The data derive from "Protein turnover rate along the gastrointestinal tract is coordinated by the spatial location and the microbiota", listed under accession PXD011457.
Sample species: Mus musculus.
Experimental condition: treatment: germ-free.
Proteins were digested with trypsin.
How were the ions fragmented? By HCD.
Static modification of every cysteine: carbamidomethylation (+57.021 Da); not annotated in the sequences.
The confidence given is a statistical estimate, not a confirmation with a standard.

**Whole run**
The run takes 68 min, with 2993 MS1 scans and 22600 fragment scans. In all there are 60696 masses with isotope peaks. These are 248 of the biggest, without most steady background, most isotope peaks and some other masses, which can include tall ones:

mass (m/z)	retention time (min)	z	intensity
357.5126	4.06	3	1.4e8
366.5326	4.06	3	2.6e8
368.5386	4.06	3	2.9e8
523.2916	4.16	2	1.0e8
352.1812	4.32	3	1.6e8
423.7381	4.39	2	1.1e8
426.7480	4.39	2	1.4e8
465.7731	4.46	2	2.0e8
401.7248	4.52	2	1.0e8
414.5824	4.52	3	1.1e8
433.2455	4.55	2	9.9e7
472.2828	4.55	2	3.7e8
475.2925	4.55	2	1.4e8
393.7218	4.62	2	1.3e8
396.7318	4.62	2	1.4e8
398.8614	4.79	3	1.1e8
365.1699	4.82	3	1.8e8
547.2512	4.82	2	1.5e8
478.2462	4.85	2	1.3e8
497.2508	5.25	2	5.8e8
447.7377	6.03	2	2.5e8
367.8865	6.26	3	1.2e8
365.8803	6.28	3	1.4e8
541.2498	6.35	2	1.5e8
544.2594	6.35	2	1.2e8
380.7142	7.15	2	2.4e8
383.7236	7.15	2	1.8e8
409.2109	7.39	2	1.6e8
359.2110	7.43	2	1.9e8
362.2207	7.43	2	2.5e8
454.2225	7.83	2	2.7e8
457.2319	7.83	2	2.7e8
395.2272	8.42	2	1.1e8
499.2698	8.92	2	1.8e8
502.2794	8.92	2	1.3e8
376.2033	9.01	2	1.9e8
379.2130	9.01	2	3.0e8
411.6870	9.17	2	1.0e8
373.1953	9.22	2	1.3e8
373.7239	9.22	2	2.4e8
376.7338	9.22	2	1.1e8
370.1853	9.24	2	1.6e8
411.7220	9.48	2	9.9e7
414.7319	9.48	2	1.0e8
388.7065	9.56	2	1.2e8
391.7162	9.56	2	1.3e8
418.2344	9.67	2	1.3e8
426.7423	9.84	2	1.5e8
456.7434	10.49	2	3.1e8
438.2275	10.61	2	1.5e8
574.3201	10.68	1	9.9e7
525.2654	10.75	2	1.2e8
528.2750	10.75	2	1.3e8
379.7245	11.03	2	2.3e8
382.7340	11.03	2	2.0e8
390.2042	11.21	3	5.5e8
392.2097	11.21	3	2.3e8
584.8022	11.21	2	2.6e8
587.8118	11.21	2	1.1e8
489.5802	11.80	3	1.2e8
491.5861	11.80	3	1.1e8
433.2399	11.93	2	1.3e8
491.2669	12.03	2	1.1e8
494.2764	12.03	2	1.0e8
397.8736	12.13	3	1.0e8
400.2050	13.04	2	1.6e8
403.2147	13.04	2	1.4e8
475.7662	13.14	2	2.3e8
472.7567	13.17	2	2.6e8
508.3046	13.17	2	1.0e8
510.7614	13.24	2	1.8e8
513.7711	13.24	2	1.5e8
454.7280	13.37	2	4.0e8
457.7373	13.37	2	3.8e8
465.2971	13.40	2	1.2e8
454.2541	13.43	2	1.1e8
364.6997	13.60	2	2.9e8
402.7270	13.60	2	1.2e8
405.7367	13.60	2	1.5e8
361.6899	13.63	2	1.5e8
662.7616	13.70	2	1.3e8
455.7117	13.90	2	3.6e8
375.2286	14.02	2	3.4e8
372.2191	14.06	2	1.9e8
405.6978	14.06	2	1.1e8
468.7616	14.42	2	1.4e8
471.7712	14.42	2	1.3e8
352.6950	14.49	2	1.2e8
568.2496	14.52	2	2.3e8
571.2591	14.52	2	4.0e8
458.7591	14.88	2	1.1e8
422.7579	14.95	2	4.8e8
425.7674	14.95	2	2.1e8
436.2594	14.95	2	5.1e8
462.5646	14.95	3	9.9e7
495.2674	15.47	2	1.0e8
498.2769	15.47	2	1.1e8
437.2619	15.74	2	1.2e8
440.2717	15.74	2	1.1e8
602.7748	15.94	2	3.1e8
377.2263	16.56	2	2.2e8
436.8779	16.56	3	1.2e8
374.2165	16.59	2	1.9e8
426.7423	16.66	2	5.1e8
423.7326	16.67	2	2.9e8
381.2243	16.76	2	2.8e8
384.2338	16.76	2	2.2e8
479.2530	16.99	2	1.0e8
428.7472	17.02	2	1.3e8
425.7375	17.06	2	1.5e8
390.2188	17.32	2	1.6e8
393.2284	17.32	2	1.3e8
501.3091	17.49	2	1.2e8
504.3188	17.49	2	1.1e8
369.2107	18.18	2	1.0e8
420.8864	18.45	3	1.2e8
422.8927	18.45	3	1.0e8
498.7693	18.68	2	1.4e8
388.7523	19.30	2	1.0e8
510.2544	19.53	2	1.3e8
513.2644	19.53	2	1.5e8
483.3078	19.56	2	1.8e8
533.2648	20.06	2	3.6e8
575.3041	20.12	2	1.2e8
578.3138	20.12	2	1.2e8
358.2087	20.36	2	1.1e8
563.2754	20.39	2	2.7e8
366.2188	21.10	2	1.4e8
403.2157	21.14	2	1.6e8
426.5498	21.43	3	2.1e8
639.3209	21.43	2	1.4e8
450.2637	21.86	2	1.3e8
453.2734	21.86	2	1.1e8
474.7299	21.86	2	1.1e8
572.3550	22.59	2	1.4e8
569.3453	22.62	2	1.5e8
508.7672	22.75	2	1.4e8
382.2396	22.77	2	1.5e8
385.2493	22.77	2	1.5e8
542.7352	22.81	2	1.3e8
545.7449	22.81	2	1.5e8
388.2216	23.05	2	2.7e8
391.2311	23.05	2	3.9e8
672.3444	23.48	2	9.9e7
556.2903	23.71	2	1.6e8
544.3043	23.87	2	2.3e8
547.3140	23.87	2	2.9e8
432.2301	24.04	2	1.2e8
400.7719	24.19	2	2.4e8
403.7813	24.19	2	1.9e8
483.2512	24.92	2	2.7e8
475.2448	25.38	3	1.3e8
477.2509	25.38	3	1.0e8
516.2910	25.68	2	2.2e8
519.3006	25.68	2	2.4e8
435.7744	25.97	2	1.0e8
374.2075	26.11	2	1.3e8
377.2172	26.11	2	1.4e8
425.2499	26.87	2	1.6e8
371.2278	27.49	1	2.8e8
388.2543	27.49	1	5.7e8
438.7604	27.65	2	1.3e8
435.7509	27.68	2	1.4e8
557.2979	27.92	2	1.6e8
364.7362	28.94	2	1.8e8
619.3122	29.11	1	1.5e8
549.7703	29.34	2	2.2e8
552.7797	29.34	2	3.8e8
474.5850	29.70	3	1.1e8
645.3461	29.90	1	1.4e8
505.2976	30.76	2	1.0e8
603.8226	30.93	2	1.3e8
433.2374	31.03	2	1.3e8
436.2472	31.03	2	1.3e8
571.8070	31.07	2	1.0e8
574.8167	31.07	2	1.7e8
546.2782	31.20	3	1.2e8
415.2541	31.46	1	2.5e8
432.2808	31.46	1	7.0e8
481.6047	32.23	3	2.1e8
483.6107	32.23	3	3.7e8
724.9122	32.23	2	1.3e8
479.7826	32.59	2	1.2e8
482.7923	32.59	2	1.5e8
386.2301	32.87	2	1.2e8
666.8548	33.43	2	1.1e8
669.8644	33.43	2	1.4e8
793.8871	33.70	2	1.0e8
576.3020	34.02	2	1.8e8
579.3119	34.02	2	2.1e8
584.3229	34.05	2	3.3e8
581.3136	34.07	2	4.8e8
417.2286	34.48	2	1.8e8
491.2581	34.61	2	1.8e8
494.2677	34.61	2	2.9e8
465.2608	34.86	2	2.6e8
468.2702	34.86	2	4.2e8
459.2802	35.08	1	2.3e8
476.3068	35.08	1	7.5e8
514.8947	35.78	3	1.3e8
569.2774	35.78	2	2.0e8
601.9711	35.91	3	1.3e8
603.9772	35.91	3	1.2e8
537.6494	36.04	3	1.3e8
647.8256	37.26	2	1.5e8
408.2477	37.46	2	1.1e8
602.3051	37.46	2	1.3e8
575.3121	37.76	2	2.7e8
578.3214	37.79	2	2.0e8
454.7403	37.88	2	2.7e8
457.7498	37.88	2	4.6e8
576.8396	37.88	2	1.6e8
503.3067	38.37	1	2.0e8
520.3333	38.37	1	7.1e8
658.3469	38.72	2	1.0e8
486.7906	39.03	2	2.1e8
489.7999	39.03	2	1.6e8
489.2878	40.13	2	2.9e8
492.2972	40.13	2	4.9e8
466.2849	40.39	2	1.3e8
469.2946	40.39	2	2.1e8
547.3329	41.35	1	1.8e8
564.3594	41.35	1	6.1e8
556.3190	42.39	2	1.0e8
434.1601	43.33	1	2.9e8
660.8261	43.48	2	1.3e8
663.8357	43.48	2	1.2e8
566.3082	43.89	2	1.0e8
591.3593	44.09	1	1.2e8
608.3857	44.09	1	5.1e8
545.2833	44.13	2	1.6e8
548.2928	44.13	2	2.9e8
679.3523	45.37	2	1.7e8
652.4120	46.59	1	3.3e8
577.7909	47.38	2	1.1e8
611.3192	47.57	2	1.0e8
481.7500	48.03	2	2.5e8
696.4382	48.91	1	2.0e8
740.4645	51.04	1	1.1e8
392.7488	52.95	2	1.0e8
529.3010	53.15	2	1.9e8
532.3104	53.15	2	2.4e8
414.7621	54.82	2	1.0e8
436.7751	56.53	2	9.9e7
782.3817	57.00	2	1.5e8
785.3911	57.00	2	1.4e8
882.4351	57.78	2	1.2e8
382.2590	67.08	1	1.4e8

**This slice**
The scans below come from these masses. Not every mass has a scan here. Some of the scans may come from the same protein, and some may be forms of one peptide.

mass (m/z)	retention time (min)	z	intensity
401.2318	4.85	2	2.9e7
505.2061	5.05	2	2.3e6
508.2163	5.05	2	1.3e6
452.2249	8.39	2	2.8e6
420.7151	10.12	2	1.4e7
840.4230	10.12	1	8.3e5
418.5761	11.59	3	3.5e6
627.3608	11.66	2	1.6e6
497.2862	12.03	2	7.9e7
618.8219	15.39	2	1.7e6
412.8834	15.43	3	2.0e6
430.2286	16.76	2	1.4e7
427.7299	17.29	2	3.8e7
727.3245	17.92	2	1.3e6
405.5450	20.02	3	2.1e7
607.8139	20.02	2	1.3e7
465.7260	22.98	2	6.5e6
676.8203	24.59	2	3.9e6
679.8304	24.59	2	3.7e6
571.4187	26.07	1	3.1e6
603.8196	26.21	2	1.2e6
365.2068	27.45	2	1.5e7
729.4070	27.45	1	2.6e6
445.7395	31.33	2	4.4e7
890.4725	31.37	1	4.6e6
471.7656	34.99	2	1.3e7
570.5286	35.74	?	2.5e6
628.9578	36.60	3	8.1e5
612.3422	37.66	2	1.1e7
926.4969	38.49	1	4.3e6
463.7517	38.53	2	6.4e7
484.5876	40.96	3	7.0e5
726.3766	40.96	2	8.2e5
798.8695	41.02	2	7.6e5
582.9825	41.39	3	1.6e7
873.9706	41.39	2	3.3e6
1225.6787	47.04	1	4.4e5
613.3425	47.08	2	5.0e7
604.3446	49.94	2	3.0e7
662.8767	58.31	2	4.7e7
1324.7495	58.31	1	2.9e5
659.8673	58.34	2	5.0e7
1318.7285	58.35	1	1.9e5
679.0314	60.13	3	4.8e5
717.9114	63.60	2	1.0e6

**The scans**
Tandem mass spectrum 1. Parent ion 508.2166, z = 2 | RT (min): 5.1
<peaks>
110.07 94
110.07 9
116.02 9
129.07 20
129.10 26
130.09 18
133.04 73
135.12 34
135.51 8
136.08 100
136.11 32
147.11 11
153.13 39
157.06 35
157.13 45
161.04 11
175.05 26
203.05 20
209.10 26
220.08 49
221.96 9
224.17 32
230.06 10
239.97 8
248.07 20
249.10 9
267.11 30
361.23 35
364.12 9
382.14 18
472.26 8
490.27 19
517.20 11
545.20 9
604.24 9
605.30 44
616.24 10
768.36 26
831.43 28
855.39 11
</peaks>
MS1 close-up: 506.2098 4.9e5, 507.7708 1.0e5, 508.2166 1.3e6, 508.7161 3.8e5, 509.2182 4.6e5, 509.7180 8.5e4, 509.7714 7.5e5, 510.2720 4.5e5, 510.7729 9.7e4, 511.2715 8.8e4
Fragment assignments:
ion	m/z
y1 +K(+6)	153.13
y2 +A	224.17
y3 +H	361.23
y4 +E	490.27
y5 +D	605.30
y6 +Y	768.36
y7 +S	855.39
b2 +CS	248.07
y1-H2O	135.12
y1-NH3	136.11
y4-H2O	472.26
b2-H2O	230.06
a1	133.04
a2	220.08
HA internal	209.10
EH-H2O internal	249.10
EH internal	267.11
DEH-H2O internal	364.12
DEH internal	382.14
YDEH internal	545.20
imm H	110.07
imm Y	136.08
Ranking:
1. CSYDEHAK(+6) - confident, 99%

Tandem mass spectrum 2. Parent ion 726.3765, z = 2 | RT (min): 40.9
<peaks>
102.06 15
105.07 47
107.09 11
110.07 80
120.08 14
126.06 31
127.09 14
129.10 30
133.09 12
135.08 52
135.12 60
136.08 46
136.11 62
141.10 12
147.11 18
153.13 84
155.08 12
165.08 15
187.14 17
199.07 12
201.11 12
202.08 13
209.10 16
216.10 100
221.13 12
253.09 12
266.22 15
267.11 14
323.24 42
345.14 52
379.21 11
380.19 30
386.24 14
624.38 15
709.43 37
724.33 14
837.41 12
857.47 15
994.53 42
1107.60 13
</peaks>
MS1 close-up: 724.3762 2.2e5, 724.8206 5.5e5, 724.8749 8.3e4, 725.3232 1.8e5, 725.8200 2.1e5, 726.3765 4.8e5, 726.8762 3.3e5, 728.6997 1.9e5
Fragment assignments:
ion	m/z
y1 +K(+6)	153.13
y2 +L	266.22
y3 +G	323.24
y7	857.47
y8 +H	994.53
b2 +SQ	216.10
b3 +E	345.14
b6 +LHE	724.33
b7 +L	837.41
y1-H2O	135.12
y1-NH3	136.11
b2-NH3	199.07
HE internal	267.11
ELH internal	380.19
imm E	102.06
imm H	110.07
imm Y	136.08
Ranking:
1. SQELHELYEGLK(+6) - confident, 99%

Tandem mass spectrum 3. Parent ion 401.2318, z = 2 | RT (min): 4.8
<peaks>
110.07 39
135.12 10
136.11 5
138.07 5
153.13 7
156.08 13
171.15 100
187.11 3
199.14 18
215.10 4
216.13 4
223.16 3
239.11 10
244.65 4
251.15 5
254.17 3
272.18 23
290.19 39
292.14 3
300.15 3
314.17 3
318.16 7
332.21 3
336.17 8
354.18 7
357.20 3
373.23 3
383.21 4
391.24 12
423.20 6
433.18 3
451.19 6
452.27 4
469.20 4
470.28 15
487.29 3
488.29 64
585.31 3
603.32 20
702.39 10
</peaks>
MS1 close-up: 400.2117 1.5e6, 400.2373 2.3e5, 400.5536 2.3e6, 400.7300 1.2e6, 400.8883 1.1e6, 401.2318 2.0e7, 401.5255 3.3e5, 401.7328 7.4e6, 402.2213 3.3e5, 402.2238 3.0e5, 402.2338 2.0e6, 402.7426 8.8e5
Fragment assignments:
ion	m/z
y1 +K(+6)	153.13
y2 +H	290.19
y3 +T	391.24
y4 +P	488.29
y4^2	244.65
y5 +D	603.32
y6 +V	702.39
b2 +VV	199.14
b3 +D	314.17
y1-H2O	135.12
y1-NH3	136.11
y2-H2O	272.18
y3-H2O	373.23
y4-H2O	470.28
y5-H2O	585.31
a2	171.15
VD-CO internal	187.11
VD internal	215.10
TH internal	239.11
PTH-H2O internal	318.16
PTH internal	336.17
DPTH internal	451.19
imm H	110.07
Ranking:
1. VVDPTHK(+6) - confident, 99%

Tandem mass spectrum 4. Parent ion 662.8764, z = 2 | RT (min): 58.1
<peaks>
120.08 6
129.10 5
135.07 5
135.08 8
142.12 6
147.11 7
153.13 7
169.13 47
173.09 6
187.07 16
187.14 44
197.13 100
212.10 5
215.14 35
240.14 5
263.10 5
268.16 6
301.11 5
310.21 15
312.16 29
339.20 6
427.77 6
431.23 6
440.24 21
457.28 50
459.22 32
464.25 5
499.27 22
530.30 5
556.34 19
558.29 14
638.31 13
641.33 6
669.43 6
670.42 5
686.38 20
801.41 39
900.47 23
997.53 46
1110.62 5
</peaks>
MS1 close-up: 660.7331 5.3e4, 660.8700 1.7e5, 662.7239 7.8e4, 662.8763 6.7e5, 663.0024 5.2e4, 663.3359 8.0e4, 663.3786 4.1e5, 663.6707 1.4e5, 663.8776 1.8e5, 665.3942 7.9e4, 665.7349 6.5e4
Fragment assignments:
ion	m/z
y1 +K(+6)	153.13
y2 +D	268.16
y3 +A	339.20
y4 +T	440.24
y6 +FV	686.38
y7 +D	801.41
y8 +V	900.47
y9 +P	997.53
y9^2	499.27
y10 +L	1110.62
b2 +IT	215.14
b2-H2O	197.13
b3-H2O	310.21
a2	187.14
TA internal	173.09
AD internal	187.07
DF internal	263.10
PVD internal	312.16
PVDF internal	459.22
PVDFV internal	558.29
imm F	120.08
Ranking:
1. ITLPVDFVTADK(+6) - confident, 99%

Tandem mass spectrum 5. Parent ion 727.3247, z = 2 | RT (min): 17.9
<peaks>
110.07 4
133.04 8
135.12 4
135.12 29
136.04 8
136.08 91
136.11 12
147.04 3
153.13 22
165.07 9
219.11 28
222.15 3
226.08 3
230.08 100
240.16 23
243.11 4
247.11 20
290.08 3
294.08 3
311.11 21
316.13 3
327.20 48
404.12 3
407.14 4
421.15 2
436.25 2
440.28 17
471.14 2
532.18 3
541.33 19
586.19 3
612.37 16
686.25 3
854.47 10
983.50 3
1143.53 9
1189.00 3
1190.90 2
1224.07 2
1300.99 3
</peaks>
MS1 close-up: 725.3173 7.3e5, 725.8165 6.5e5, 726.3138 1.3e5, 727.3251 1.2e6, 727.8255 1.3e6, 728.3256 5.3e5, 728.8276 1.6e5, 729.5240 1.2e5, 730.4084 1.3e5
Fragment assignments:
ion	m/z
y1 +K(+6)	153.13
y2 +S	240.16
y3 +S	327.20
y4 +I	440.28
y5 +T	541.33
y6 +A	612.37
y8 +NQ	854.47
y9 +E	983.50
y10 +C	1143.53
b2 +YM(ox)	311.11
b3 +C	471.14
y1-H2O	135.12
y1-NH3	136.11
y2-H2O	222.15
b2-CH4SO	247.11
b3-CH4SO	407.14
NQ internal	243.11
CE internal	290.08
CEN internal	404.12
CENQ internal	532.18
imm C(cam)	133.04
imm Y	136.08
Ranking:
1. YM(ox)CENQATISSK(+6) - confident, 99%

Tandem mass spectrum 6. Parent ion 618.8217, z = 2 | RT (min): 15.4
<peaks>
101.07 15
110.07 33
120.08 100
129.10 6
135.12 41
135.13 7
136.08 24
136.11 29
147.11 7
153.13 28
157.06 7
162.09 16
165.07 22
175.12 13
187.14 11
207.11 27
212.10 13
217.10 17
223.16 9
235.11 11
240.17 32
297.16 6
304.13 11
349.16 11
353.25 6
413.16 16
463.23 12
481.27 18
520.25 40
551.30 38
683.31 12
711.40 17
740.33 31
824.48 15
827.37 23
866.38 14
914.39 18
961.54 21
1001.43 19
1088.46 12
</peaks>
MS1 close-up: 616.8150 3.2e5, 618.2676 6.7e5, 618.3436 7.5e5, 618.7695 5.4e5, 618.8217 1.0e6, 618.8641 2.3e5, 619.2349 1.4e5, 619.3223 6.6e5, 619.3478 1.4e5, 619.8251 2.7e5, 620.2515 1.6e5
Fragment assignments:
ion	m/z
y1 +K(+6)	153.13
y2 +S	240.17
y3 +L	353.25
y6 +EQT	711.40
y7 +L	824.48
y8 +H	961.54
y8^2	481.27
b3 +M(ox)QH	413.16
y1-H2O	135.12
y1-NH3	136.11
b2-CH4SO	212.10
b3-CH4SO	349.16
b7-H2O	866.38
imm Q	101.07
imm H	110.07
Ranking:
1. M(ox)QHLEQTLSK(+6) - confident, 99%

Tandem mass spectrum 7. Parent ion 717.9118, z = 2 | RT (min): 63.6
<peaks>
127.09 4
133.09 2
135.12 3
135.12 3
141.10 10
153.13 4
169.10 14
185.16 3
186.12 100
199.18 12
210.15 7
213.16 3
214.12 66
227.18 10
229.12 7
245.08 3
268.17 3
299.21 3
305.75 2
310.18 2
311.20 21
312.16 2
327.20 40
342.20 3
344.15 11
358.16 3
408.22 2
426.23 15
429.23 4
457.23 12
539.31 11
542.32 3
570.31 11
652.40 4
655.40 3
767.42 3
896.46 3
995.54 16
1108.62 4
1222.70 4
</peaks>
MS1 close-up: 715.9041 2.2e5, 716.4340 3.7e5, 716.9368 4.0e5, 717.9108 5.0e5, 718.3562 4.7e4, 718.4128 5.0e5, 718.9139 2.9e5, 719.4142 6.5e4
Fragment assignments:
ion	m/z
y1 +K(+6)	153.13
y2 +G	210.15
y3 +T	311.20
y4 +D	426.23
y5 +I	539.31
y6 +I	652.40
y7 +D	767.42
y8 +E	896.46
y9 +V	995.54
y10 +I	1108.62
b2 +NV	214.12
b3 +L	327.20
y1-H2O	135.12
y4-H2O	408.22
b3-NH3	310.18
a2	186.12
a3	299.21
VL-CO internal	185.16
LI-CO internal	199.18
VL internal	213.16
LI internal	227.18
VE internal	229.12
ED internal	245.08
IVE internal	342.20
VED internal	344.15
EDI internal	358.16
IVED internal	457.23
Ranking:
1. NVLIVEDIIDTGK(+6) - confident, 99%

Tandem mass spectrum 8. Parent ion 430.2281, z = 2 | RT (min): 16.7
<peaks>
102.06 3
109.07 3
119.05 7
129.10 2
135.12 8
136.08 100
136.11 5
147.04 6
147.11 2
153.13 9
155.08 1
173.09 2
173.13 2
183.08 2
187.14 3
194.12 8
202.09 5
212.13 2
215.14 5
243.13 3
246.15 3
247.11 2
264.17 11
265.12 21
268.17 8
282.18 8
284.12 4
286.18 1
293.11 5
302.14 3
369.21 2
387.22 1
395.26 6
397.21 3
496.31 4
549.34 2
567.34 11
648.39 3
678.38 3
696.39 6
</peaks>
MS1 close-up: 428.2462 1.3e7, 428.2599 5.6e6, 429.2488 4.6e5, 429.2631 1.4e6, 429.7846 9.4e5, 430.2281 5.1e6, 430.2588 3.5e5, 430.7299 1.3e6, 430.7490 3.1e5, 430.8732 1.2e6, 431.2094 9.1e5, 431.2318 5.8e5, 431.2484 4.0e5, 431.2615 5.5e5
Fragment assignments:
ion	m/z
y1 +K(+6)	153.13
y2 +E	282.18
y3 +L	395.26
y4 +T	496.31
y5 +A	567.34
y6 +E	696.39
b2 +YE	293.11
y1-H2O	135.12
y1-NH3	136.11
y2-H2O	264.17
y5-H2O	549.34
y6-H2O	678.38
a2	265.12
AT-H2O internal	155.08
AT internal	173.09
TL-CO internal	187.14
TL internal	215.14
LE internal	243.13
ATL-H2O internal	268.17
EAT-H2O internal	284.12
ATL internal	286.18
EAT internal	302.14
imm E	102.06
imm Y	136.08
Ranking:
1. YEATLEK(+6) - confident, 99%

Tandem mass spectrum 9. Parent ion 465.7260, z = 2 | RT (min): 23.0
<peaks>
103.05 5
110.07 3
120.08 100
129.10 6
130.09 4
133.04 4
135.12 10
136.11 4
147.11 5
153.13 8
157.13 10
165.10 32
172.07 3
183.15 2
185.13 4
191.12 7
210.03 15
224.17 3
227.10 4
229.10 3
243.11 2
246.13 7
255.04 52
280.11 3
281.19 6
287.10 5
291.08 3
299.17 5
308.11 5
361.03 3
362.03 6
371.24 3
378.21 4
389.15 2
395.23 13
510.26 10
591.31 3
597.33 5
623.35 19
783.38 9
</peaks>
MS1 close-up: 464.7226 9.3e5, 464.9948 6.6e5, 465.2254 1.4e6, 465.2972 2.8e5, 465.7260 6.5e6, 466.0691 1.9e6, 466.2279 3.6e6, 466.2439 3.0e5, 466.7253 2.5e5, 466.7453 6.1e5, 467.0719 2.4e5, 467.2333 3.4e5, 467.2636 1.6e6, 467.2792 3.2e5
Fragment assignments:
ion	m/z
y1 +K(+6)	153.13
y2 +A	224.17
y3 +G	281.19
y4 +N	395.23
y5 +D	510.26
y6 +L	623.35
y7 +C	783.38
b2 +FC	308.11
y1-H2O	135.12
y1-NH3	136.11
y4-NH3	378.21
a2	280.11
NG internal	172.07
NGA internal	243.11
DNG internal	287.10
CLD internal	389.15
imm F	120.08
imm C(cam)	133.04
Ranking:
1. FCLDNGAK(+6) - confident, 99%

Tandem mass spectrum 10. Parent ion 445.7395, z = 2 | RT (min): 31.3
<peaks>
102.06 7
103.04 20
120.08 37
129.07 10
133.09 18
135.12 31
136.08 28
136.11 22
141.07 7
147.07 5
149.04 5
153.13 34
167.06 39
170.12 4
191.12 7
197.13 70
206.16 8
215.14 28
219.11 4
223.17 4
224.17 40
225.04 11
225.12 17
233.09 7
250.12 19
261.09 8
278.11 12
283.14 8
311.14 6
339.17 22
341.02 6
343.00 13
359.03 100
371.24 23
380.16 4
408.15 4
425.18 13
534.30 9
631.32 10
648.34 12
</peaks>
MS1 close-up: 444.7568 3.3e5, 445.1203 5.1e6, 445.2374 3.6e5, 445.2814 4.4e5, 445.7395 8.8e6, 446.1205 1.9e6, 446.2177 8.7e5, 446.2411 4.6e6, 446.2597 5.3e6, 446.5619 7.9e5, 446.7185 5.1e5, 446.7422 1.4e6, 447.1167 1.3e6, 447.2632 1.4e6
Fragment assignments:
ion	m/z
y1 +K(+6)	153.13
y2 +A	224.17
y3 +F	371.24
y4 +Y	534.30
y5 +N	648.34
y1-H2O	135.12
y1-NH3	136.11
y2-H2O	206.16
y5-NH3	631.32
b2-H2O	225.12
b3-H2O	339.17
a1	102.06
a2	215.14
NYF internal	425.18
imm F	120.08
imm Y	136.08
Ranking:
1. ELNYFAK(+6) - confident, 99%

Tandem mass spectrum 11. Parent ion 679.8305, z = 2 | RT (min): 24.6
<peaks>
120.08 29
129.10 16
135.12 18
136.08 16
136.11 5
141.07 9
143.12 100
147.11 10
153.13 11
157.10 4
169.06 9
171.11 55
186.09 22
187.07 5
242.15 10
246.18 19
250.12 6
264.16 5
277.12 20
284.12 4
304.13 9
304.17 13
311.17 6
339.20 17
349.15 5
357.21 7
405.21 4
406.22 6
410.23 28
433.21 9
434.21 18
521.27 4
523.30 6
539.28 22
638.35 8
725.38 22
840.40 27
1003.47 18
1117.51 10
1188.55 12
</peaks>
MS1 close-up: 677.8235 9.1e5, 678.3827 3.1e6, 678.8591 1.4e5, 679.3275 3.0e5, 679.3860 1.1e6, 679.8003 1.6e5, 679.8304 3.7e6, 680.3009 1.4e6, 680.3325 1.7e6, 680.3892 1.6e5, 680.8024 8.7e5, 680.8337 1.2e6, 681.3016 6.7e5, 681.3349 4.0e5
Fragment assignments:
ion	m/z
y1 +K(+6)	153.13
y3 +GE	339.20
y4 +A	410.23
y5 +E	539.28
y6 +V	638.35
y7 +S	725.38
y8 +D	840.40
y9 +Y	1003.47
y10 +N	1117.51
y11 +A	1188.55
b2 +AV	171.11
b3 +A	242.15
y1-H2O	135.12
y1-NH3	136.11
y2-H2O	264.16
y5-H2O	521.27
a2	143.12
GE-H2O internal	169.06
AN internal	186.09
GE internal	187.07
ANY internal	349.15
imm Y	136.08
Ranking:
1. AVANYDSVEAGEK(+6) - confident, 99%

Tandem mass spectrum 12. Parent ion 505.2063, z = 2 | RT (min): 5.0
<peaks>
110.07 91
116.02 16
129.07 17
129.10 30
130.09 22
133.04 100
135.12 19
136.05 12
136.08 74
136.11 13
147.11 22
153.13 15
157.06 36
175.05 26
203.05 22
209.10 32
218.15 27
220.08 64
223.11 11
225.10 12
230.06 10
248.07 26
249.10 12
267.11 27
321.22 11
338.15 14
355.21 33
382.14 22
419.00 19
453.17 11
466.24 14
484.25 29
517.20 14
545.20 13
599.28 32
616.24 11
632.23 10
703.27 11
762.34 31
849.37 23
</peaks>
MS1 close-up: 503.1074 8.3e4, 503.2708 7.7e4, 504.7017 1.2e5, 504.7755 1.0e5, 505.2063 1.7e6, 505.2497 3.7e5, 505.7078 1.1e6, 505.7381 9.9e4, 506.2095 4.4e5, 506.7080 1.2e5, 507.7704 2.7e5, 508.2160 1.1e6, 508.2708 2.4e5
Compared with scan 1, this peptide measures about 6.02 Da lighter. Shared peaks include scan 1's b2. Shifted by that mass: scan 1's y1 to 147.11, y2 to 218.15, y3 to 355.21, y4 to 484.25, y5 to 599.28.
Fragment assignments:
ion	m/z
y1 +K	147.11
y2 +A	218.15
y3 +H	355.21
y4 +E	484.25
y5 +D	599.28
y6 +Y	762.34
y7 +S	849.37
b2 +CS	248.07
y1-H2O	129.10
y1-NH3	130.09
y4-H2O	466.24
b2-H2O	230.06
a1	133.04
a2	220.08
HA internal	209.10
EH-H2O internal	249.10
EH internal	267.11
EHA internal	338.15
DEH internal	382.14
DEHA internal	453.17
YDEH internal	545.20
imm H	110.07
imm Y	136.08
Ranking:
1. CSYDEHAK - confident, 99%

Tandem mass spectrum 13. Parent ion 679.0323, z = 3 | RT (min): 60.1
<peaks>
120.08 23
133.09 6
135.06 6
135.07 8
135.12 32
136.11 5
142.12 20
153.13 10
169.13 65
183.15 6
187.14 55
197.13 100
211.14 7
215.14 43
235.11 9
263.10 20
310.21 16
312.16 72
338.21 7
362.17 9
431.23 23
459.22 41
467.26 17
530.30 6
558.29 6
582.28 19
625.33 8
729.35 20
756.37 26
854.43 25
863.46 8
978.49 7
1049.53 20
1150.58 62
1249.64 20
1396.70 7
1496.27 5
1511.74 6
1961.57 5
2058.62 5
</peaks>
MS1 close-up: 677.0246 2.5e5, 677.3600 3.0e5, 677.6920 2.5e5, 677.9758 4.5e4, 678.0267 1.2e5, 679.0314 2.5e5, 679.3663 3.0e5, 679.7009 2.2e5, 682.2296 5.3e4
Compared with scan 4, the neutral mass is about 710.34 Da heavier. Recurring here: that scan's b2 and y1. Shifted by that mass: scan 4's y2 to 978.49 (y8 here), y3 to 1049.53 (y9 here), y4 to 1150.58 (y10 here), y6 to 1396.70 (y12 here), y7 to 1511.74 (y13 here).
Fragment assignments:
ion	m/z
y1 +K(+6)	153.13
y3 +NA	338.21
y4 +E	467.26
y5 +D	582.28
y6 +F	729.35
y7 +K(+6)	863.46
y8 +D	978.49
y9 +A	1049.53
y10 +T	1150.58
y11 +V	1249.64
y11^2	625.33
y12 +F	1396.70
y13 +D	1511.74
y13^2	756.37
y15^2 +PV	854.43
b2 +IT	215.14
y1-H2O	135.12
y1-NH3	136.11
b2-H2O	197.13
b3-H2O	310.21
a2	187.14
LP-CO internal	183.15
LP internal	211.14
DF-CO internal	235.11
DF internal	263.10
PVD internal	312.16
VDF internal	362.17
PVDF internal	459.22
PVDFV internal	558.29
imm F	120.08
Ranking:
1. ITLPVDFVTADK(+6)FDENAK(+6) - confident, 99%

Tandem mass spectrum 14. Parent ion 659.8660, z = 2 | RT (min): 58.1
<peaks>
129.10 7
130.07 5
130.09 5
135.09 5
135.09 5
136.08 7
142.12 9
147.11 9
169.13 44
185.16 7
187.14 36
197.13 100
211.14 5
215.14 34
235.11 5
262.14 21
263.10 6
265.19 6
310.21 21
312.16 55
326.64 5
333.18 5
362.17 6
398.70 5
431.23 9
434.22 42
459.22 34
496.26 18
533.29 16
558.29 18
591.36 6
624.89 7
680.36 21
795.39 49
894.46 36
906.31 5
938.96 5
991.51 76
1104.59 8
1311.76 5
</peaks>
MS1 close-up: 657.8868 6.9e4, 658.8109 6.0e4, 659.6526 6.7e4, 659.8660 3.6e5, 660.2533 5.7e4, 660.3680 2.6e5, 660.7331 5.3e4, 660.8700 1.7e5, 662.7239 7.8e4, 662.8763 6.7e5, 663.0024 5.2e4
Relative to scan 4, the neutral mass is about 6.02 Da lighter. The peaks in common include that scan's b2. Shifted by that mass: that scan's y1 to 147.11, y2 to 262.14, y3 to 333.18, y4 to 434.22, y6 to 680.36.
Fragment assignments:
ion	m/z
y1 +K	147.11
y2 +D	262.14
y3 +A	333.18
y4 +T	434.22
y5 +V	533.29
y6 +F	680.36
y7 +D	795.39
y8 +V	894.46
y9 +P	991.51
y9^2	496.26
y10 +L	1104.59
b2 +IT	215.14
y1-H2O	129.10
y1-NH3	130.09
b2-H2O	197.13
b3-H2O	310.21
a2	187.14
LP internal	211.14
DF-CO internal	235.11
DF internal	263.10
PVD internal	312.16
VDF internal	362.17
PVDF internal	459.22
PVDFV internal	558.29
Ranking:
1. ITLPVDFVTADK - confident, 99%

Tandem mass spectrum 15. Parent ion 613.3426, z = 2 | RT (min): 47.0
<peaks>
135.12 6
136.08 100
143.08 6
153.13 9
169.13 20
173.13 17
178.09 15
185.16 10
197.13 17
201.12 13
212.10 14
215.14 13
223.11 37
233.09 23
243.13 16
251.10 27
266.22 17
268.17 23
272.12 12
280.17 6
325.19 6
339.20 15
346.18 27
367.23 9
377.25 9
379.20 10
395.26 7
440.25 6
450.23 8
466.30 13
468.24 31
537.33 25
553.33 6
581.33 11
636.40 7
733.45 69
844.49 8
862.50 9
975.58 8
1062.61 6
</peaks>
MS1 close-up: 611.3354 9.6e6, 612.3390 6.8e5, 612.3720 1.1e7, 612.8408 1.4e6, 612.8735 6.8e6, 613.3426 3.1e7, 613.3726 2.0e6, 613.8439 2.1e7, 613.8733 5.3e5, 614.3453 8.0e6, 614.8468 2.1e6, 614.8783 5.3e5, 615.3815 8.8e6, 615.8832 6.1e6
Fragment assignments:
ion	m/z
y1 +K(+6)	153.13
y2 +L	266.22
y3 +E	395.26
y4 +A	466.30
y5 +A	537.33
y6 +V	636.40
y7 +P	733.45
y7^2	367.23
y8 +E	862.50
y9 +L	975.58
y10 +S	1062.61
b2 +YS	251.10
y1-H2O	135.12
y3-H2O	377.25
y8-H2O	844.49
b2-H2O	233.09
b3-H2O	346.18
a2	223.11
AA internal	143.08
PV-CO internal	169.13
SL-CO internal	173.13
PV internal	197.13
SL internal	201.12
LE-CO internal	215.14
LE internal	243.13
PVA internal	268.17
AAE internal	272.12
PVAA internal	339.20
PVAAE internal	468.24
PVAAEL internal	581.33
imm Y	136.08
Ranking:
1. YSLEPVAAELK(+6) - confident, 99%

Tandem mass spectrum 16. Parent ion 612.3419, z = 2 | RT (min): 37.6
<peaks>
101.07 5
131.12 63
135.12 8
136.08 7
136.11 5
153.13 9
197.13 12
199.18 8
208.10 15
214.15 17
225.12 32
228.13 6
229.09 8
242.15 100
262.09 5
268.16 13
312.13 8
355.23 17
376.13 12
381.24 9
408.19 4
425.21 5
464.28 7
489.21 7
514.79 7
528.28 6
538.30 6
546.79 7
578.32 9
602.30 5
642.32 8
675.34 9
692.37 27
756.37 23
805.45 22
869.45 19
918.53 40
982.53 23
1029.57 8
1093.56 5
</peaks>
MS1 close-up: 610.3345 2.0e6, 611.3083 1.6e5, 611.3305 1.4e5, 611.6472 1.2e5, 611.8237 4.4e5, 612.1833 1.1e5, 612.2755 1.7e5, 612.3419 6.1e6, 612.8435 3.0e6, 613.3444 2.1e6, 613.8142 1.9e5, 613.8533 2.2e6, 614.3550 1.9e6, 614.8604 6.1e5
Fragment assignments:
ion	m/z
y1 +K(+6)	153.13
y2 +D	268.16
y3 +L	381.24
y4 +M(ox)	528.28
y5 +N	642.32
y6 +N	756.37
y7 +I	869.45
y8 +L	982.53
b2 +IQ	242.15
b3 +L	355.23
y1-H2O	135.12
y1-NH3	136.11
y4-CH4SO	464.28
y5-CH4SO	578.32
y6-CH4SO	692.37
y7-CH4SO	805.45
y8-CH4SO	918.53
y9-NH3	1093.56
y9-H2O^2	546.79
b2-NH3	225.12
a2	214.15
IN internal	228.13
NN internal	229.09
NM(ox) internal	262.09
NNM(ox) internal	376.13
INNM(ox) internal	489.21
imm Q	101.07
Ranking:
1. IQLINNM(ox)LDK(+6) - confident, 99%

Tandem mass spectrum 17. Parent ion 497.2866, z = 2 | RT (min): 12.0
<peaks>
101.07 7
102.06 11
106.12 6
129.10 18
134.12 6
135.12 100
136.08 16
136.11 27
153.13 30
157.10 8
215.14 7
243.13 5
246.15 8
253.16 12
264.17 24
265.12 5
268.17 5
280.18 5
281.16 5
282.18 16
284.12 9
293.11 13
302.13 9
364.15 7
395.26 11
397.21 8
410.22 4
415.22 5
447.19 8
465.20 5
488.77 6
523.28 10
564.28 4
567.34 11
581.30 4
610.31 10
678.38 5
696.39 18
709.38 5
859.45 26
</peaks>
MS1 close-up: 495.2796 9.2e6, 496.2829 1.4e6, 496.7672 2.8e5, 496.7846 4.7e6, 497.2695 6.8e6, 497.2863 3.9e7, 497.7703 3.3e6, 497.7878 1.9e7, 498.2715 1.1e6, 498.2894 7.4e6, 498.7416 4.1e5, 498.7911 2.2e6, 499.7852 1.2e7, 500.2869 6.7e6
Relative to scan 8, the neutral mass is about 134.12 Da heavier. Recurring here: that scan's y1, y2, y3, y5 and y6.
Fragment assignments:
ion	m/z
y1 +K(+6)	153.13
y2 +E	282.18
y3 +L	395.26
y5 +AT	567.34
y6 +E	696.39
y7 +Y	859.45
y1-H2O	135.12
y1-NH3	136.11
y2-H2O	264.17
y6-H2O	678.38
b2-H2O	280.18
b2-NH3	281.16
b5-H2O	581.30
parent-NH3^2	488.77
TL internal	215.14
LE internal	243.13
YE-CO internal	265.12
EAT-H2O internal	284.12
YE internal	293.11
EAT internal	302.13
YEA internal	364.15
EATL internal	415.22
YEAT internal	465.20
imm E	102.06
imm Y	136.08
Ranking:
1. K(+6)YEATLEK(+6) - confident, 99%

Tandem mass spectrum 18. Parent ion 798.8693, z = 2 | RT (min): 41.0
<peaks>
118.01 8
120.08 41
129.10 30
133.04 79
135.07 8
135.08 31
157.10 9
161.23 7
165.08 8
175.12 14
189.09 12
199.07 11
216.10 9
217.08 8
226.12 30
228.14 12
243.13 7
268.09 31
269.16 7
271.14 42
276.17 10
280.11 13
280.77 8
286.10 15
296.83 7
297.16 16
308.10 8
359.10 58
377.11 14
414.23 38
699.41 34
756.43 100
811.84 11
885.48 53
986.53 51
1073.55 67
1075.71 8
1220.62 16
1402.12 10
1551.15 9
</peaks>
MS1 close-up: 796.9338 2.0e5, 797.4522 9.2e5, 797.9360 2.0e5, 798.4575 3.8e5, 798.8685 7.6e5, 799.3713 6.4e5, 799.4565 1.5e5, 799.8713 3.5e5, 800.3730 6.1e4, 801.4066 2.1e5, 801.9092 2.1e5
Fragment assignments:
ion	m/z
y1 +R	175.12
y2 +T	276.17
y6	699.41
y7 +G	756.43
y8 +E	885.48
y9 +T	986.53
y10 +S	1073.55
y11 +F	1220.62
b2 +DT	217.08
b3 +C	377.11
b2-H2O	199.07
b3-H2O	359.10
a2	189.09
NL internal	228.14
CF-CO internal	280.11
CF internal	308.10
imm F	120.08
imm C(cam)	133.04
Ranking:
1. DTCFSTEGPNLVTR - confident, 99%

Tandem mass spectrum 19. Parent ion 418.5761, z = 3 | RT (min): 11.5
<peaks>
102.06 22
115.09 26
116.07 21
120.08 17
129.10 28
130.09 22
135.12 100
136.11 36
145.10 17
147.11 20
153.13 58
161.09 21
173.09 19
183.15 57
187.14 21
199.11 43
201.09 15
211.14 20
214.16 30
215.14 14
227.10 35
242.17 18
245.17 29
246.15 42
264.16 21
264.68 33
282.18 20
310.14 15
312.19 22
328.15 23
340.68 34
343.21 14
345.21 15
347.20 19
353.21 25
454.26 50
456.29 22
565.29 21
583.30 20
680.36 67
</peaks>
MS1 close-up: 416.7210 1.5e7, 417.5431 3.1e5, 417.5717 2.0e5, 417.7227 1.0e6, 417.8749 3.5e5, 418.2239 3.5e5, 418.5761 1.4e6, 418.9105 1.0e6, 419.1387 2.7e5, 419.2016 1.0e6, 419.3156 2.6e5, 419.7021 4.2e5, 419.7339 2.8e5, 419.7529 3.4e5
Fragment assignments:
ion	m/z
y1 +K(+6)	153.13
y2 +E	282.18
y3 +A	353.21
y4 +T	454.26
y5 +E	583.30
y6 +P	680.36
y6^2	340.68
y1-H2O	135.12
y1-NH3	136.11
y2-H2O	264.16
y5-H2O	565.29
b2-H2O	245.17
b2-NH3	246.15
b3-NH3	343.21
b4-NH3	456.29
TPE-H2O internal	310.14
PIT internal	312.19
TPE internal	328.15
imm E	102.06
Ranking:
1. QK(+6)PITPETAEK(+6) - confident, 99%

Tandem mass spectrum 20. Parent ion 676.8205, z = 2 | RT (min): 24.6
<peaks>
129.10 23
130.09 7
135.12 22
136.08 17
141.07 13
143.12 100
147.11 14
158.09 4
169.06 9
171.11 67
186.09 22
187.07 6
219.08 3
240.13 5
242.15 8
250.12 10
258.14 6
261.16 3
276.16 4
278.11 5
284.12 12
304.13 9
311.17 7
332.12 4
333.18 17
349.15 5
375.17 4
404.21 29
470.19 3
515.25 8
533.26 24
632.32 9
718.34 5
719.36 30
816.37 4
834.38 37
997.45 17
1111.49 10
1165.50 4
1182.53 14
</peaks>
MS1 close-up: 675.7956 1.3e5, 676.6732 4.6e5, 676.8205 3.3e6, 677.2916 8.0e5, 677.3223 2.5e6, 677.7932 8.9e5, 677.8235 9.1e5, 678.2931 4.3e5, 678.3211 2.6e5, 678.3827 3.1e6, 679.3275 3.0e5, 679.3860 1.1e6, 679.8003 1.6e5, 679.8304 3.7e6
Relative to scan 11, the neutral mass is about 6.02 Da lighter. The peaks in common include that scan's b2 and b3. Moved by the same mass: that scan's y1 to 147.11, y3 to 333.18, y4 to 404.21, y5 to 533.26, y6 to 632.32.
Fragment assignments:
ion	m/z
y1 +K	147.11
y2 +E	276.16
y3 +G	333.18
y4 +A	404.21
y5 +E	533.26
y6 +V	632.32
y7 +S	719.36
y8 +D	834.38
y9 +Y	997.45
y10 +N	1111.49
y11 +A	1182.53
b2 +AV	171.11
b3 +A	242.15
y1-H2O	129.10
y1-NH3	130.09
y2-H2O	258.14
y5-H2O	515.25
y8-H2O	816.37
y11-NH3	1165.50
a2	143.12
AN-CO internal	158.09
GE-H2O internal	169.06
AN internal	186.09
GE internal	187.07
NY-CO internal	250.12
NY internal	278.11
ANY internal	349.15
imm Y	136.08
Ranking:
1. AVANYDSVEAGEK - confident, 99%

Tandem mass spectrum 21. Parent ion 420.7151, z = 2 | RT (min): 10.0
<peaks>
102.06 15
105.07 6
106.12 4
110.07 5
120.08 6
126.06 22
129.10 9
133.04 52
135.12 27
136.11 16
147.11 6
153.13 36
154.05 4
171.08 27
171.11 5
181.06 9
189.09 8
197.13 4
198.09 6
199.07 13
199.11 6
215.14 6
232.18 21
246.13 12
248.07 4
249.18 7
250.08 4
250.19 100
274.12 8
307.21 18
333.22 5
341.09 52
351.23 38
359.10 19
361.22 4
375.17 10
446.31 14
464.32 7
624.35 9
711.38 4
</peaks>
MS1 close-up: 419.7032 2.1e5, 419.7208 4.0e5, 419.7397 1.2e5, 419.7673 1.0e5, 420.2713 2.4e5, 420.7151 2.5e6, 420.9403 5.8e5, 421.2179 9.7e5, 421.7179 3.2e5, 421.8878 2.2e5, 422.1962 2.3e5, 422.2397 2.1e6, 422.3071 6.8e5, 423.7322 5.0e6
Fragment assignments:
ion	m/z
y1 +K(+6)	153.13
y2 +P	250.19
y3 +T	351.23
y4 +L	464.32
y5 +C	624.35
y6 +S	711.38
y1-H2O	135.12
y1-NH3	136.11
y2-H2O	232.18
y3-H2O	333.22
y4-H2O	446.31
b2-H2O	199.07
b3-H2O	359.10
a1	102.06
a2	189.09
TP-CO internal	171.11
LT-H2O internal	197.13
TP internal	199.11
LT internal	215.14
CL-CO internal	246.13
SC internal	248.07
CL internal	274.12
CLT internal	375.17
imm C(cam)	133.04
Ranking:
1. ESCLTPK(+6) - confident, 99%

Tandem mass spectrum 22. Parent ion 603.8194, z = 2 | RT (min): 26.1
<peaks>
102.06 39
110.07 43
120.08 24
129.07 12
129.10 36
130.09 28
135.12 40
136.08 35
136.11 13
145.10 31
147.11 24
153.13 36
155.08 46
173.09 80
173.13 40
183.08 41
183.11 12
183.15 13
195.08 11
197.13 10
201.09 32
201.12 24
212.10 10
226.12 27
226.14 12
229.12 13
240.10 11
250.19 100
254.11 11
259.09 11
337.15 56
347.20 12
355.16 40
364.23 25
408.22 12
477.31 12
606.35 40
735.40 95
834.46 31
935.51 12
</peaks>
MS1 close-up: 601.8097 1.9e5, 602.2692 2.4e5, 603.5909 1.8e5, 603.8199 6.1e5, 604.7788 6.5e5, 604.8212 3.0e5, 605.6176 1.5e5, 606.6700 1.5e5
Fragment assignments:
ion	m/z
y1 +K(+6)	153.13
y2 +P	250.19
y3 +N	364.23
y4 +L	477.31
y5 +E	606.35
y6 +E	735.40
y7 +V	834.46
y8 +T	935.51
b2 +EA	201.09
y1-H2O	135.12
y1-NH3	136.11
y3-NH3	347.20
b2-H2O	183.08
b3-H2O	254.11
b4-H2O	355.16
a1	102.06
a2	173.09
TV-CO internal	173.13
TV-H2O internal	183.11
TV internal	201.12
NP internal	212.10
VE internal	229.12
EE internal	259.09
Ranking:
1. EAATVEELNPK(+6) - confident, 99%

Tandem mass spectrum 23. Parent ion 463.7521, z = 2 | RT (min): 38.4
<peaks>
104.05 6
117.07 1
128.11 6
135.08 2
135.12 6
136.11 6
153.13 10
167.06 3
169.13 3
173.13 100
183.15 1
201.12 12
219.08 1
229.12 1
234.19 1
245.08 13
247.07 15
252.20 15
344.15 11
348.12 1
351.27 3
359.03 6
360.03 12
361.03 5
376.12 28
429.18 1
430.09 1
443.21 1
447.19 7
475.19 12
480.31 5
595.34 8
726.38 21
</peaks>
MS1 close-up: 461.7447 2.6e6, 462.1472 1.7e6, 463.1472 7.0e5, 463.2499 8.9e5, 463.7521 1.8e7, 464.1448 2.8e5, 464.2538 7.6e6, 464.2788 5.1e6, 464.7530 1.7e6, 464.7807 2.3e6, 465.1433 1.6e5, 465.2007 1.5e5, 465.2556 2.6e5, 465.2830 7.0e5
Fragment assignments:
ion	m/z
y1 +K(+6)	153.13
y2 +V	252.20
y3 +V	351.27
y4 +E	480.31
y5 +D	595.34
y6 +M	726.38
b2 +SL	201.12
b4 +MD	447.19
y1-H2O	135.12
y1-NH3	136.11
y2-H2O	234.19
b4-H2O	429.18
a2	173.13
MD-CO internal	219.08
EV internal	229.12
DE internal	245.08
MD internal	247.07
DEV internal	344.15
MDE internal	376.12
DEVV internal	443.21
MDEV internal	475.19
imm M	104.05
Ranking:
1. SLMDEVVK(+6) - confident, 99%

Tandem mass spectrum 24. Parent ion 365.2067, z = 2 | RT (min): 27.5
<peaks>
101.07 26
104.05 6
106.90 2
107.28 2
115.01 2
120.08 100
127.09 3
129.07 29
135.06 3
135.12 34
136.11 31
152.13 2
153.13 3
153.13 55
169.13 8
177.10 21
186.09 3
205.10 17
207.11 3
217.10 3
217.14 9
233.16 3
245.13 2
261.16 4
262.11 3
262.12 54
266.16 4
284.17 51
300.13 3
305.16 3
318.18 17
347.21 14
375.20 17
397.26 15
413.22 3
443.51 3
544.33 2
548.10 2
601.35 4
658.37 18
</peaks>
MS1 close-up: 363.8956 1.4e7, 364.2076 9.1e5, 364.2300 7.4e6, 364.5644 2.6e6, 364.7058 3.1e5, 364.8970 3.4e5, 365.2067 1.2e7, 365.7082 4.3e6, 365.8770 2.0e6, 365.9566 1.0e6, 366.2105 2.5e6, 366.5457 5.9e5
Fragment assignments:
ion	m/z
y1 +K(+6)	153.13
y2 +M	284.17
y3 +L	397.26
y4 +F	544.33
y5 +G	601.35
y6 +G	658.37
b2 +AG	129.07
b3 +G	186.09
y1-H2O	135.12
y1-NH3	136.11
y2-H2O	266.16
a2	101.07
GF-CO internal	177.10
GF internal	205.10
LM-CO internal	217.14
FL-CO internal	233.16
LM internal	245.13
FL internal	261.16
GGF internal	262.12
GFL internal	318.18
GGFL internal	375.20
imm M	104.05
imm F	120.08
Ranking:
1. AGGFLMK(+6) - confident, 99%

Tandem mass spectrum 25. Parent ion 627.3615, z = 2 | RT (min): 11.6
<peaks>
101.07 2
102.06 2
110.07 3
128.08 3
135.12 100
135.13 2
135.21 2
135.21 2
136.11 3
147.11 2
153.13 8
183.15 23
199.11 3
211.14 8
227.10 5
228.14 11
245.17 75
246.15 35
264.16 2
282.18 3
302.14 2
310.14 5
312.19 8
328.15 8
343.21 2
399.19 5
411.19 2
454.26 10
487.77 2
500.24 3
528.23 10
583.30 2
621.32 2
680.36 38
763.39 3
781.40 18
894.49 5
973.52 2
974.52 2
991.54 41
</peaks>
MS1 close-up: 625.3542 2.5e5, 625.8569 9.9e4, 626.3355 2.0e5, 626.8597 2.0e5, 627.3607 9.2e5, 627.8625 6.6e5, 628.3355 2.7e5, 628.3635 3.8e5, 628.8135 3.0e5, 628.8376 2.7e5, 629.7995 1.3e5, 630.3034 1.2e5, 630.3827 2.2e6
The same neutral mass as scan 19, at another charge and at about the same time. The peaks in common include that scan's y1, y2, y4, y5 and y6.
Fragment assignments:
ion	m/z
y1 +K(+6)	153.13
y2 +E	282.18
y4 +TA	454.26
y5 +E	583.30
y6 +P	680.36
y7 +T	781.40
y8 +I	894.49
y9 +P	991.54
y1-H2O	135.12
y1-NH3	136.11
y2-H2O	264.16
y7-H2O	763.39
y9-H2O	973.52
y9-NH3	974.52
b2-H2O	245.17
b2-NH3	246.15
b3-NH3	343.21
a1	101.07
PI-CO internal	183.15
TP internal	199.11
PI internal	211.14
PE internal	227.10
ETA internal	302.14
TPE-H2O internal	310.14
PIT internal	312.19
TPE internal	328.15
PETA internal	399.19
PETAE internal	528.23
imm E	102.06
Ranking:
1. QK(+6)PITPETAEK(+6) - confident, 99%

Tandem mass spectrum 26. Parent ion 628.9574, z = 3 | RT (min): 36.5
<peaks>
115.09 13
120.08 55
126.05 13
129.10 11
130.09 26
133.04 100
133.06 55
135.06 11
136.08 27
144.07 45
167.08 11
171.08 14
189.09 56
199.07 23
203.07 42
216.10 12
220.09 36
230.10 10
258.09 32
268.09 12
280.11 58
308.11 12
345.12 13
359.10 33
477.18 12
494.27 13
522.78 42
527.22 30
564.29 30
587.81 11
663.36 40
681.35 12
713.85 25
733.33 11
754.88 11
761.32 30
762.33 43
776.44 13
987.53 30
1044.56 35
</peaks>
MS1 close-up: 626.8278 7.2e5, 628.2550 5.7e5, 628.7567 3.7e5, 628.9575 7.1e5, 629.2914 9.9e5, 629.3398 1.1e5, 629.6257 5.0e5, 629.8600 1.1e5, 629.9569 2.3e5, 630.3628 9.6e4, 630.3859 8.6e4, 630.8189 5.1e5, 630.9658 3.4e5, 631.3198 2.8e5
Compared with scan 18, this peptide measures about 288.13 Da heavier. Moved by the same mass: scan 18's y2 to 564.29 (y4 here), y6 to 987.53 (y8 here), y7 to 1044.56 (y9 here).
Fragment assignments:
ion	m/z
y4	564.29
y5 +V	663.36
y6 +L	776.44
y8 +PN	987.53
y8^2	494.27
y9 +G	1044.56
y9^2	522.78
y12^2 +STE	681.35
y13^2 +F	754.88
y1-H2O	129.10
y1-NH3	130.09
b2-H2O	199.07
b3-H2O	359.10
a2	189.09
imm F	120.08
imm C(cam)	133.04
Ranking:
1. DTCFSTEGPNLVTRCK - fairly confident, 90%

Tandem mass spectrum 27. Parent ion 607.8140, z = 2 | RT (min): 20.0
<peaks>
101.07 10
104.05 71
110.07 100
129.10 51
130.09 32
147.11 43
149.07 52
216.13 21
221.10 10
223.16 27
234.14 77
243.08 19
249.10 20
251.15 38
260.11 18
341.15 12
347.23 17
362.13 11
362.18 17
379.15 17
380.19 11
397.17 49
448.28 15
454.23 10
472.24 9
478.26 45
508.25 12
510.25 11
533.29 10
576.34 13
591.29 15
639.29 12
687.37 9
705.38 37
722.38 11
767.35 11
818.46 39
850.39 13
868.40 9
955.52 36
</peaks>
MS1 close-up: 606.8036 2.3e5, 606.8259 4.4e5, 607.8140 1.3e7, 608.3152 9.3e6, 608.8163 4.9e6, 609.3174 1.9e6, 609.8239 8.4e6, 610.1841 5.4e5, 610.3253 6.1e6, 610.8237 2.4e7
Fragment assignments:
ion	m/z
y1 +K	147.11
y2 +S	234.14
y3 +L	347.23
y4 +T	448.28
y5 +Q	576.34
y6 +E	705.38
y7 +L	818.46
y8 +H	955.52
y8^2	478.26
b2 +MQ	260.11
b3 +H	397.17
b4 +L	510.25
b5 +E	639.29
b6 +Q	767.35
b7 +T	868.40
y1-H2O	129.10
y1-NH3	130.09
y2-H2O	216.13
y6-H2O	687.37
y9-H2O^2	533.29
b2-NH3	243.08
b3-H2O	379.15
b7-H2O	850.39
HL-CO internal	223.16
HL internal	251.15
HLE-H2O internal	362.18
HLE internal	380.19
LEQT internal	472.24
QHLE internal	508.25
imm Q	101.07
imm M	104.05
imm H	110.07
Ranking:
1. MQHLEQTLSK - confident, 99%

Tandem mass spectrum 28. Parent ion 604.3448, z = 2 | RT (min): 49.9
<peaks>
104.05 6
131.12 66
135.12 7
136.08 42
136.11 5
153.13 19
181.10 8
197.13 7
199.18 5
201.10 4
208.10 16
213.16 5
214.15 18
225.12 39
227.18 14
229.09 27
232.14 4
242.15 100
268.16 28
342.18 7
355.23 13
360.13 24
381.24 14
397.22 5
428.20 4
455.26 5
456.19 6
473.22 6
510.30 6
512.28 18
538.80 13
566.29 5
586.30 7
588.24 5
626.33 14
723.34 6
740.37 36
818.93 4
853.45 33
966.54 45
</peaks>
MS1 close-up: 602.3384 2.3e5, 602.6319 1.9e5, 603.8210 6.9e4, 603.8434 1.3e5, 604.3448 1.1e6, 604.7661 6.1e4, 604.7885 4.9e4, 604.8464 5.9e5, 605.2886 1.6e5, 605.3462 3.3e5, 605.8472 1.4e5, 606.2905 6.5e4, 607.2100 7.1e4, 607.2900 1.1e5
Against scan 16, the neutral mass is about 15.99 Da lighter. The peaks in common include scan 16's b2, b3, y1, y2 and y3. Moved by the same mass: that scan's y4 to 512.28, y5 to 626.33, y6 to 740.37, y7 to 853.45, y8 to 966.54.
Fragment assignments:
ion	m/z
y1 +K(+6)	153.13
y2 +D	268.16
y3 +L	381.24
y4 +M	512.28
y5 +N	626.33
y6 +N	740.37
y7 +I	853.45
y8 +L	966.54
b2 +IQ	242.15
b3 +L	355.23
y1-H2O	135.12
y1-NH3	136.11
y6-NH3	723.34
y9-H2O^2	538.80
b2-NH3	225.12
a2	214.15
LI-CO internal	199.18
NN-CO internal	201.10
LI internal	227.18
NN internal	229.09
INN internal	342.18
NNM internal	360.13
LINN internal	455.26
INNM internal	473.22
imm M	104.05
Ranking:
1. IQLINNMLDK(+6) - confident, 99%

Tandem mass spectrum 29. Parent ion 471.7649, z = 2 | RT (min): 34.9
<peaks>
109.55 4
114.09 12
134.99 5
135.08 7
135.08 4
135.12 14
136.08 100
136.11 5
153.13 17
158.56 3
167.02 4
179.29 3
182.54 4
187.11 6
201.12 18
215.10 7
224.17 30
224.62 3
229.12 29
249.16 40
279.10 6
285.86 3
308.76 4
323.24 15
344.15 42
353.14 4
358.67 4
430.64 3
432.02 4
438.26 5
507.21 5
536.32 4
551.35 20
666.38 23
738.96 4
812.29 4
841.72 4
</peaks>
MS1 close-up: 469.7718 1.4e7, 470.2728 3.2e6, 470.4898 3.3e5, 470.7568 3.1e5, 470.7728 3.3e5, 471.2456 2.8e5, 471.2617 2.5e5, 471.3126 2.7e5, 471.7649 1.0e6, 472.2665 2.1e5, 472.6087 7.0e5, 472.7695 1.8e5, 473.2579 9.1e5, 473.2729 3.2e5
Fragment assignments:
ion	m/z
y1 +K(+6)	153.13
y2 +A	224.17
y3 +V	323.24
y4 +D	438.26
y5 +I	551.35
y6 +D	666.38
y1-H2O	135.12
y1-NH3	136.11
a2	249.16
DV-CO internal	187.11
DI-CO internal	201.12
DV internal	215.10
DI internal	229.12
YD internal	279.10
DID internal	344.15
YDID internal	507.21
imm Y	136.08
Ranking:
1. LYDIDVAK(+6) - confident, 99%

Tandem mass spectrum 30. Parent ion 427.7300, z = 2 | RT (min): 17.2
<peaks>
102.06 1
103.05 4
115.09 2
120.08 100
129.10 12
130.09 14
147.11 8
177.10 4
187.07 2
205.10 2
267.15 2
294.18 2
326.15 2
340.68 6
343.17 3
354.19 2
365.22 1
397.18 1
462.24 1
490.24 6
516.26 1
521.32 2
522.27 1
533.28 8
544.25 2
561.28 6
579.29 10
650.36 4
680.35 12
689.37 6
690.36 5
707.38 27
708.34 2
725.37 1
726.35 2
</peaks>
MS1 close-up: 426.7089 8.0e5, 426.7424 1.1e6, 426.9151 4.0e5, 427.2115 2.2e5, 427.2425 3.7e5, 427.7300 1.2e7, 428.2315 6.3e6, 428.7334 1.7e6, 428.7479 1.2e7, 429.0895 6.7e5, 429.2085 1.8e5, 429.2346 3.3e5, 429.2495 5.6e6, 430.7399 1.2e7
Fragment assignments:
ion	m/z
y1 +K	147.11
y2 +F	294.18
y3 +A	365.22
y4 +R	521.32
y5 +E	650.36
y6 +G	707.38
y6^2	354.19
b2 +FG	205.10
b4 +ER	490.24
b5 +A	561.28
b6 +F	708.34
y1-H2O	129.10
y1-NH3	130.09
y6-H2O	689.37
y6-NH3	690.36
b5-NH3	544.25
a2	177.10
a4	462.24
a5	533.28
a6	680.35
GE internal	187.07
GER internal	343.17
imm E	102.06
imm F	120.08
Ranking:
1. FGERAFK - confident, 99%

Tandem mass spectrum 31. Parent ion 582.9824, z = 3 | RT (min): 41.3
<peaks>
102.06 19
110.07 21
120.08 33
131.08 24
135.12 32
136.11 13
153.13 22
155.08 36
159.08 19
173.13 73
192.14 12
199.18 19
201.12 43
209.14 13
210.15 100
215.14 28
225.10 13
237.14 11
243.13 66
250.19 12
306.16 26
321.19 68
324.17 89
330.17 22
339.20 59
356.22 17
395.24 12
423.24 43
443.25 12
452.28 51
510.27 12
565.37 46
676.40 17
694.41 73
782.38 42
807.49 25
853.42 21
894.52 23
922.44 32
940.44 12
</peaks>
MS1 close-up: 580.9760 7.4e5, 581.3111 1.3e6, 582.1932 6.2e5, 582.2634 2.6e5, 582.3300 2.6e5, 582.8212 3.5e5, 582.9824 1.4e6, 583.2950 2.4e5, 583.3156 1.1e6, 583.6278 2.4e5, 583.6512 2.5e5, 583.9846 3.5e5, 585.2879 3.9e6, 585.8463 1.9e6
Fragment assignments:
ion	m/z
y1 +K(+6)	153.13
y2 +G	210.15
y3 +E	339.20
y4 +L	452.28
y5 +L	565.37
y6 +E	694.41
y7 +L	807.49
y8 +S	894.52
b3 +VSH	324.17
b4 +V	423.24
b5 +S	510.27
b9	782.38
b10 +A	853.42
b11 +S	940.44
y1-H2O	135.12
y1-NH3	136.11
y2-H2O	192.14
y3-H2O	321.19
y6-H2O	676.40
y7-H2O^2	395.24
b11-H2O	922.44
TG-CO internal	131.08
TG internal	159.08
SL-CO internal	173.13
SL internal	201.12
HV-CO internal	209.14
LE-CO internal	215.14
SH internal	225.10
HV internal	237.14
LE internal	243.13
SLE internal	330.17
LEL internal	356.22
SLEL internal	443.25
imm E	102.06
imm H	110.07
Ranking:
1. VSHVSTGGGASLELLEGK(+6) - confident, 99%

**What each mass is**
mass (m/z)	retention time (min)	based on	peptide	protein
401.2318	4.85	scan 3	VVDPTHK(+6)	Serpina1a (or a close relative)
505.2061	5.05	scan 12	CSYDEHAK	Alb
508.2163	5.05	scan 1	CSYDEHAK(+6)	Alb
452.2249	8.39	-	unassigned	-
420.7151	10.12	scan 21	ESCLTPK(+6)	Alb
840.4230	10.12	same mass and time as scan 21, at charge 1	ESCLTPK(+6)	Alb
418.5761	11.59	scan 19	QK(+6)PITPETAEK(+6)	Cdc42
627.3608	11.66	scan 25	QK(+6)PITPETAEK(+6)	Cdc42
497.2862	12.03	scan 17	K(+6)YEATLEK(+6)	Alb
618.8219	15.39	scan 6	M(ox)QHLEQTLSK(+6)	Serpina1a (or a close relative)
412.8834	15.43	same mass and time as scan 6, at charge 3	M(ox)QHLEQTLSK(+6)	Serpina1a (or a close relative)
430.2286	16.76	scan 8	YEATLEK(+6)	Alb
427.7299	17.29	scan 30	FGERAFK	Alb
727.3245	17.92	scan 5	YM(ox)CENQATISSK(+6)	Alb
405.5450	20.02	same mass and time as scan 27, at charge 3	MQHLEQTLSK	Serpina1a (or a close relative)
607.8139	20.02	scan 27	MQHLEQTLSK	Serpina1a (or a close relative)
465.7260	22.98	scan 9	FCLDNGAK(+6)	Pgk1
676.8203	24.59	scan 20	AVANYDSVEAGEK	Hsd17b4
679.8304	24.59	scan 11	AVANYDSVEAGEK(+6)	Hsd17b4
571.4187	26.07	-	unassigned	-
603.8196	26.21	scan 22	EAATVEELNPK(+6)	Nap1l4
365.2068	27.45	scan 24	AGGFLMK(+6)	Pgk1
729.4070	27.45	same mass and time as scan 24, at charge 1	AGGFLMK(+6)	Pgk1
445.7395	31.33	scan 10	ELNYFAK(+6)	Pgk1
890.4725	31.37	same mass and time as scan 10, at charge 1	ELNYFAK(+6)	Pgk1
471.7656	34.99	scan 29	LYDIDVAK(+6)	Rpl23a
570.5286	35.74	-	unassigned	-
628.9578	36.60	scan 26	DTCFSTEGPNLVTRCK	Alb
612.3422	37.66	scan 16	IQLINNM(ox)LDK(+6)	Pgk1
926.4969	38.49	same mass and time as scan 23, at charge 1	SLMDEVVK(+6)	Pgk1
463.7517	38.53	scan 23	SLMDEVVK(+6)	Pgk1
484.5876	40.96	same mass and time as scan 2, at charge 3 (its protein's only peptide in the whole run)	SQELHELYEGLK(+6)	Pdxk (rests on one peptide)
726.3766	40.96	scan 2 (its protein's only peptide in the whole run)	SQELHELYEGLK(+6)	Pdxk (rests on one peptide)
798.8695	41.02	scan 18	DTCFSTEGPNLVTR	Alb
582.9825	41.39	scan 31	VSHVSTGGGASLELLEGK(+6)	Pgk1 (or a close relative)
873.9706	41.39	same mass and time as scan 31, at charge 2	VSHVSTGGGASLELLEGK(+6)	Pgk1 (or a close relative)
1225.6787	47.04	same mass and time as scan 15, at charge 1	YSLEPVAAELK(+6)	Pgk1
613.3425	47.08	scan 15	YSLEPVAAELK(+6)	Pgk1
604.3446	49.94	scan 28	IQLINNMLDK(+6)	Pgk1
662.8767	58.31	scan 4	ITLPVDFVTADK(+6)	Pgk1
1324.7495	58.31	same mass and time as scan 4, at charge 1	ITLPVDFVTADK(+6)	Pgk1
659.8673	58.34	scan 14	ITLPVDFVTADK	Pgk1
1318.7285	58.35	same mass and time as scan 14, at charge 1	ITLPVDFVTADK	Pgk1
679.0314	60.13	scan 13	ITLPVDFVTADK(+6)FDENAK(+6)	Pgk1
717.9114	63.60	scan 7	NVLIVEDIIDTGK(+6)	Hprt1

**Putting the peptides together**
- Scans 1, 5, 8, 12, 17, 18, 21, 26 and 30: 8 peptides of Albumin (Alb, P07724). These scans cover residues 58-65, 199-205, 230-236, 287-298, 376-383 and 589-604 of its 608 residues.
- Scans 3, 6 and 27: 2 peptides of Alpha-1-antitrypsin 1-1 (Serpina1a, P07758). These scans cover residues 278-287 and 407-413 of its 413 residues. Each could also come from a close relative.
- Scans 4, 9, 10, 13, 14, 15, 16, 23, 24, 28 and 31: 9 peptides of Phosphoglycerate kinase 1 (Pgk1, P09411). These scans cover residues 49-56, 76-86, 185-191, 193-199, 221-230, 280-297, 354-361 and 389-406 of its 417 residues. 1 of the peptides could also come from a close relative.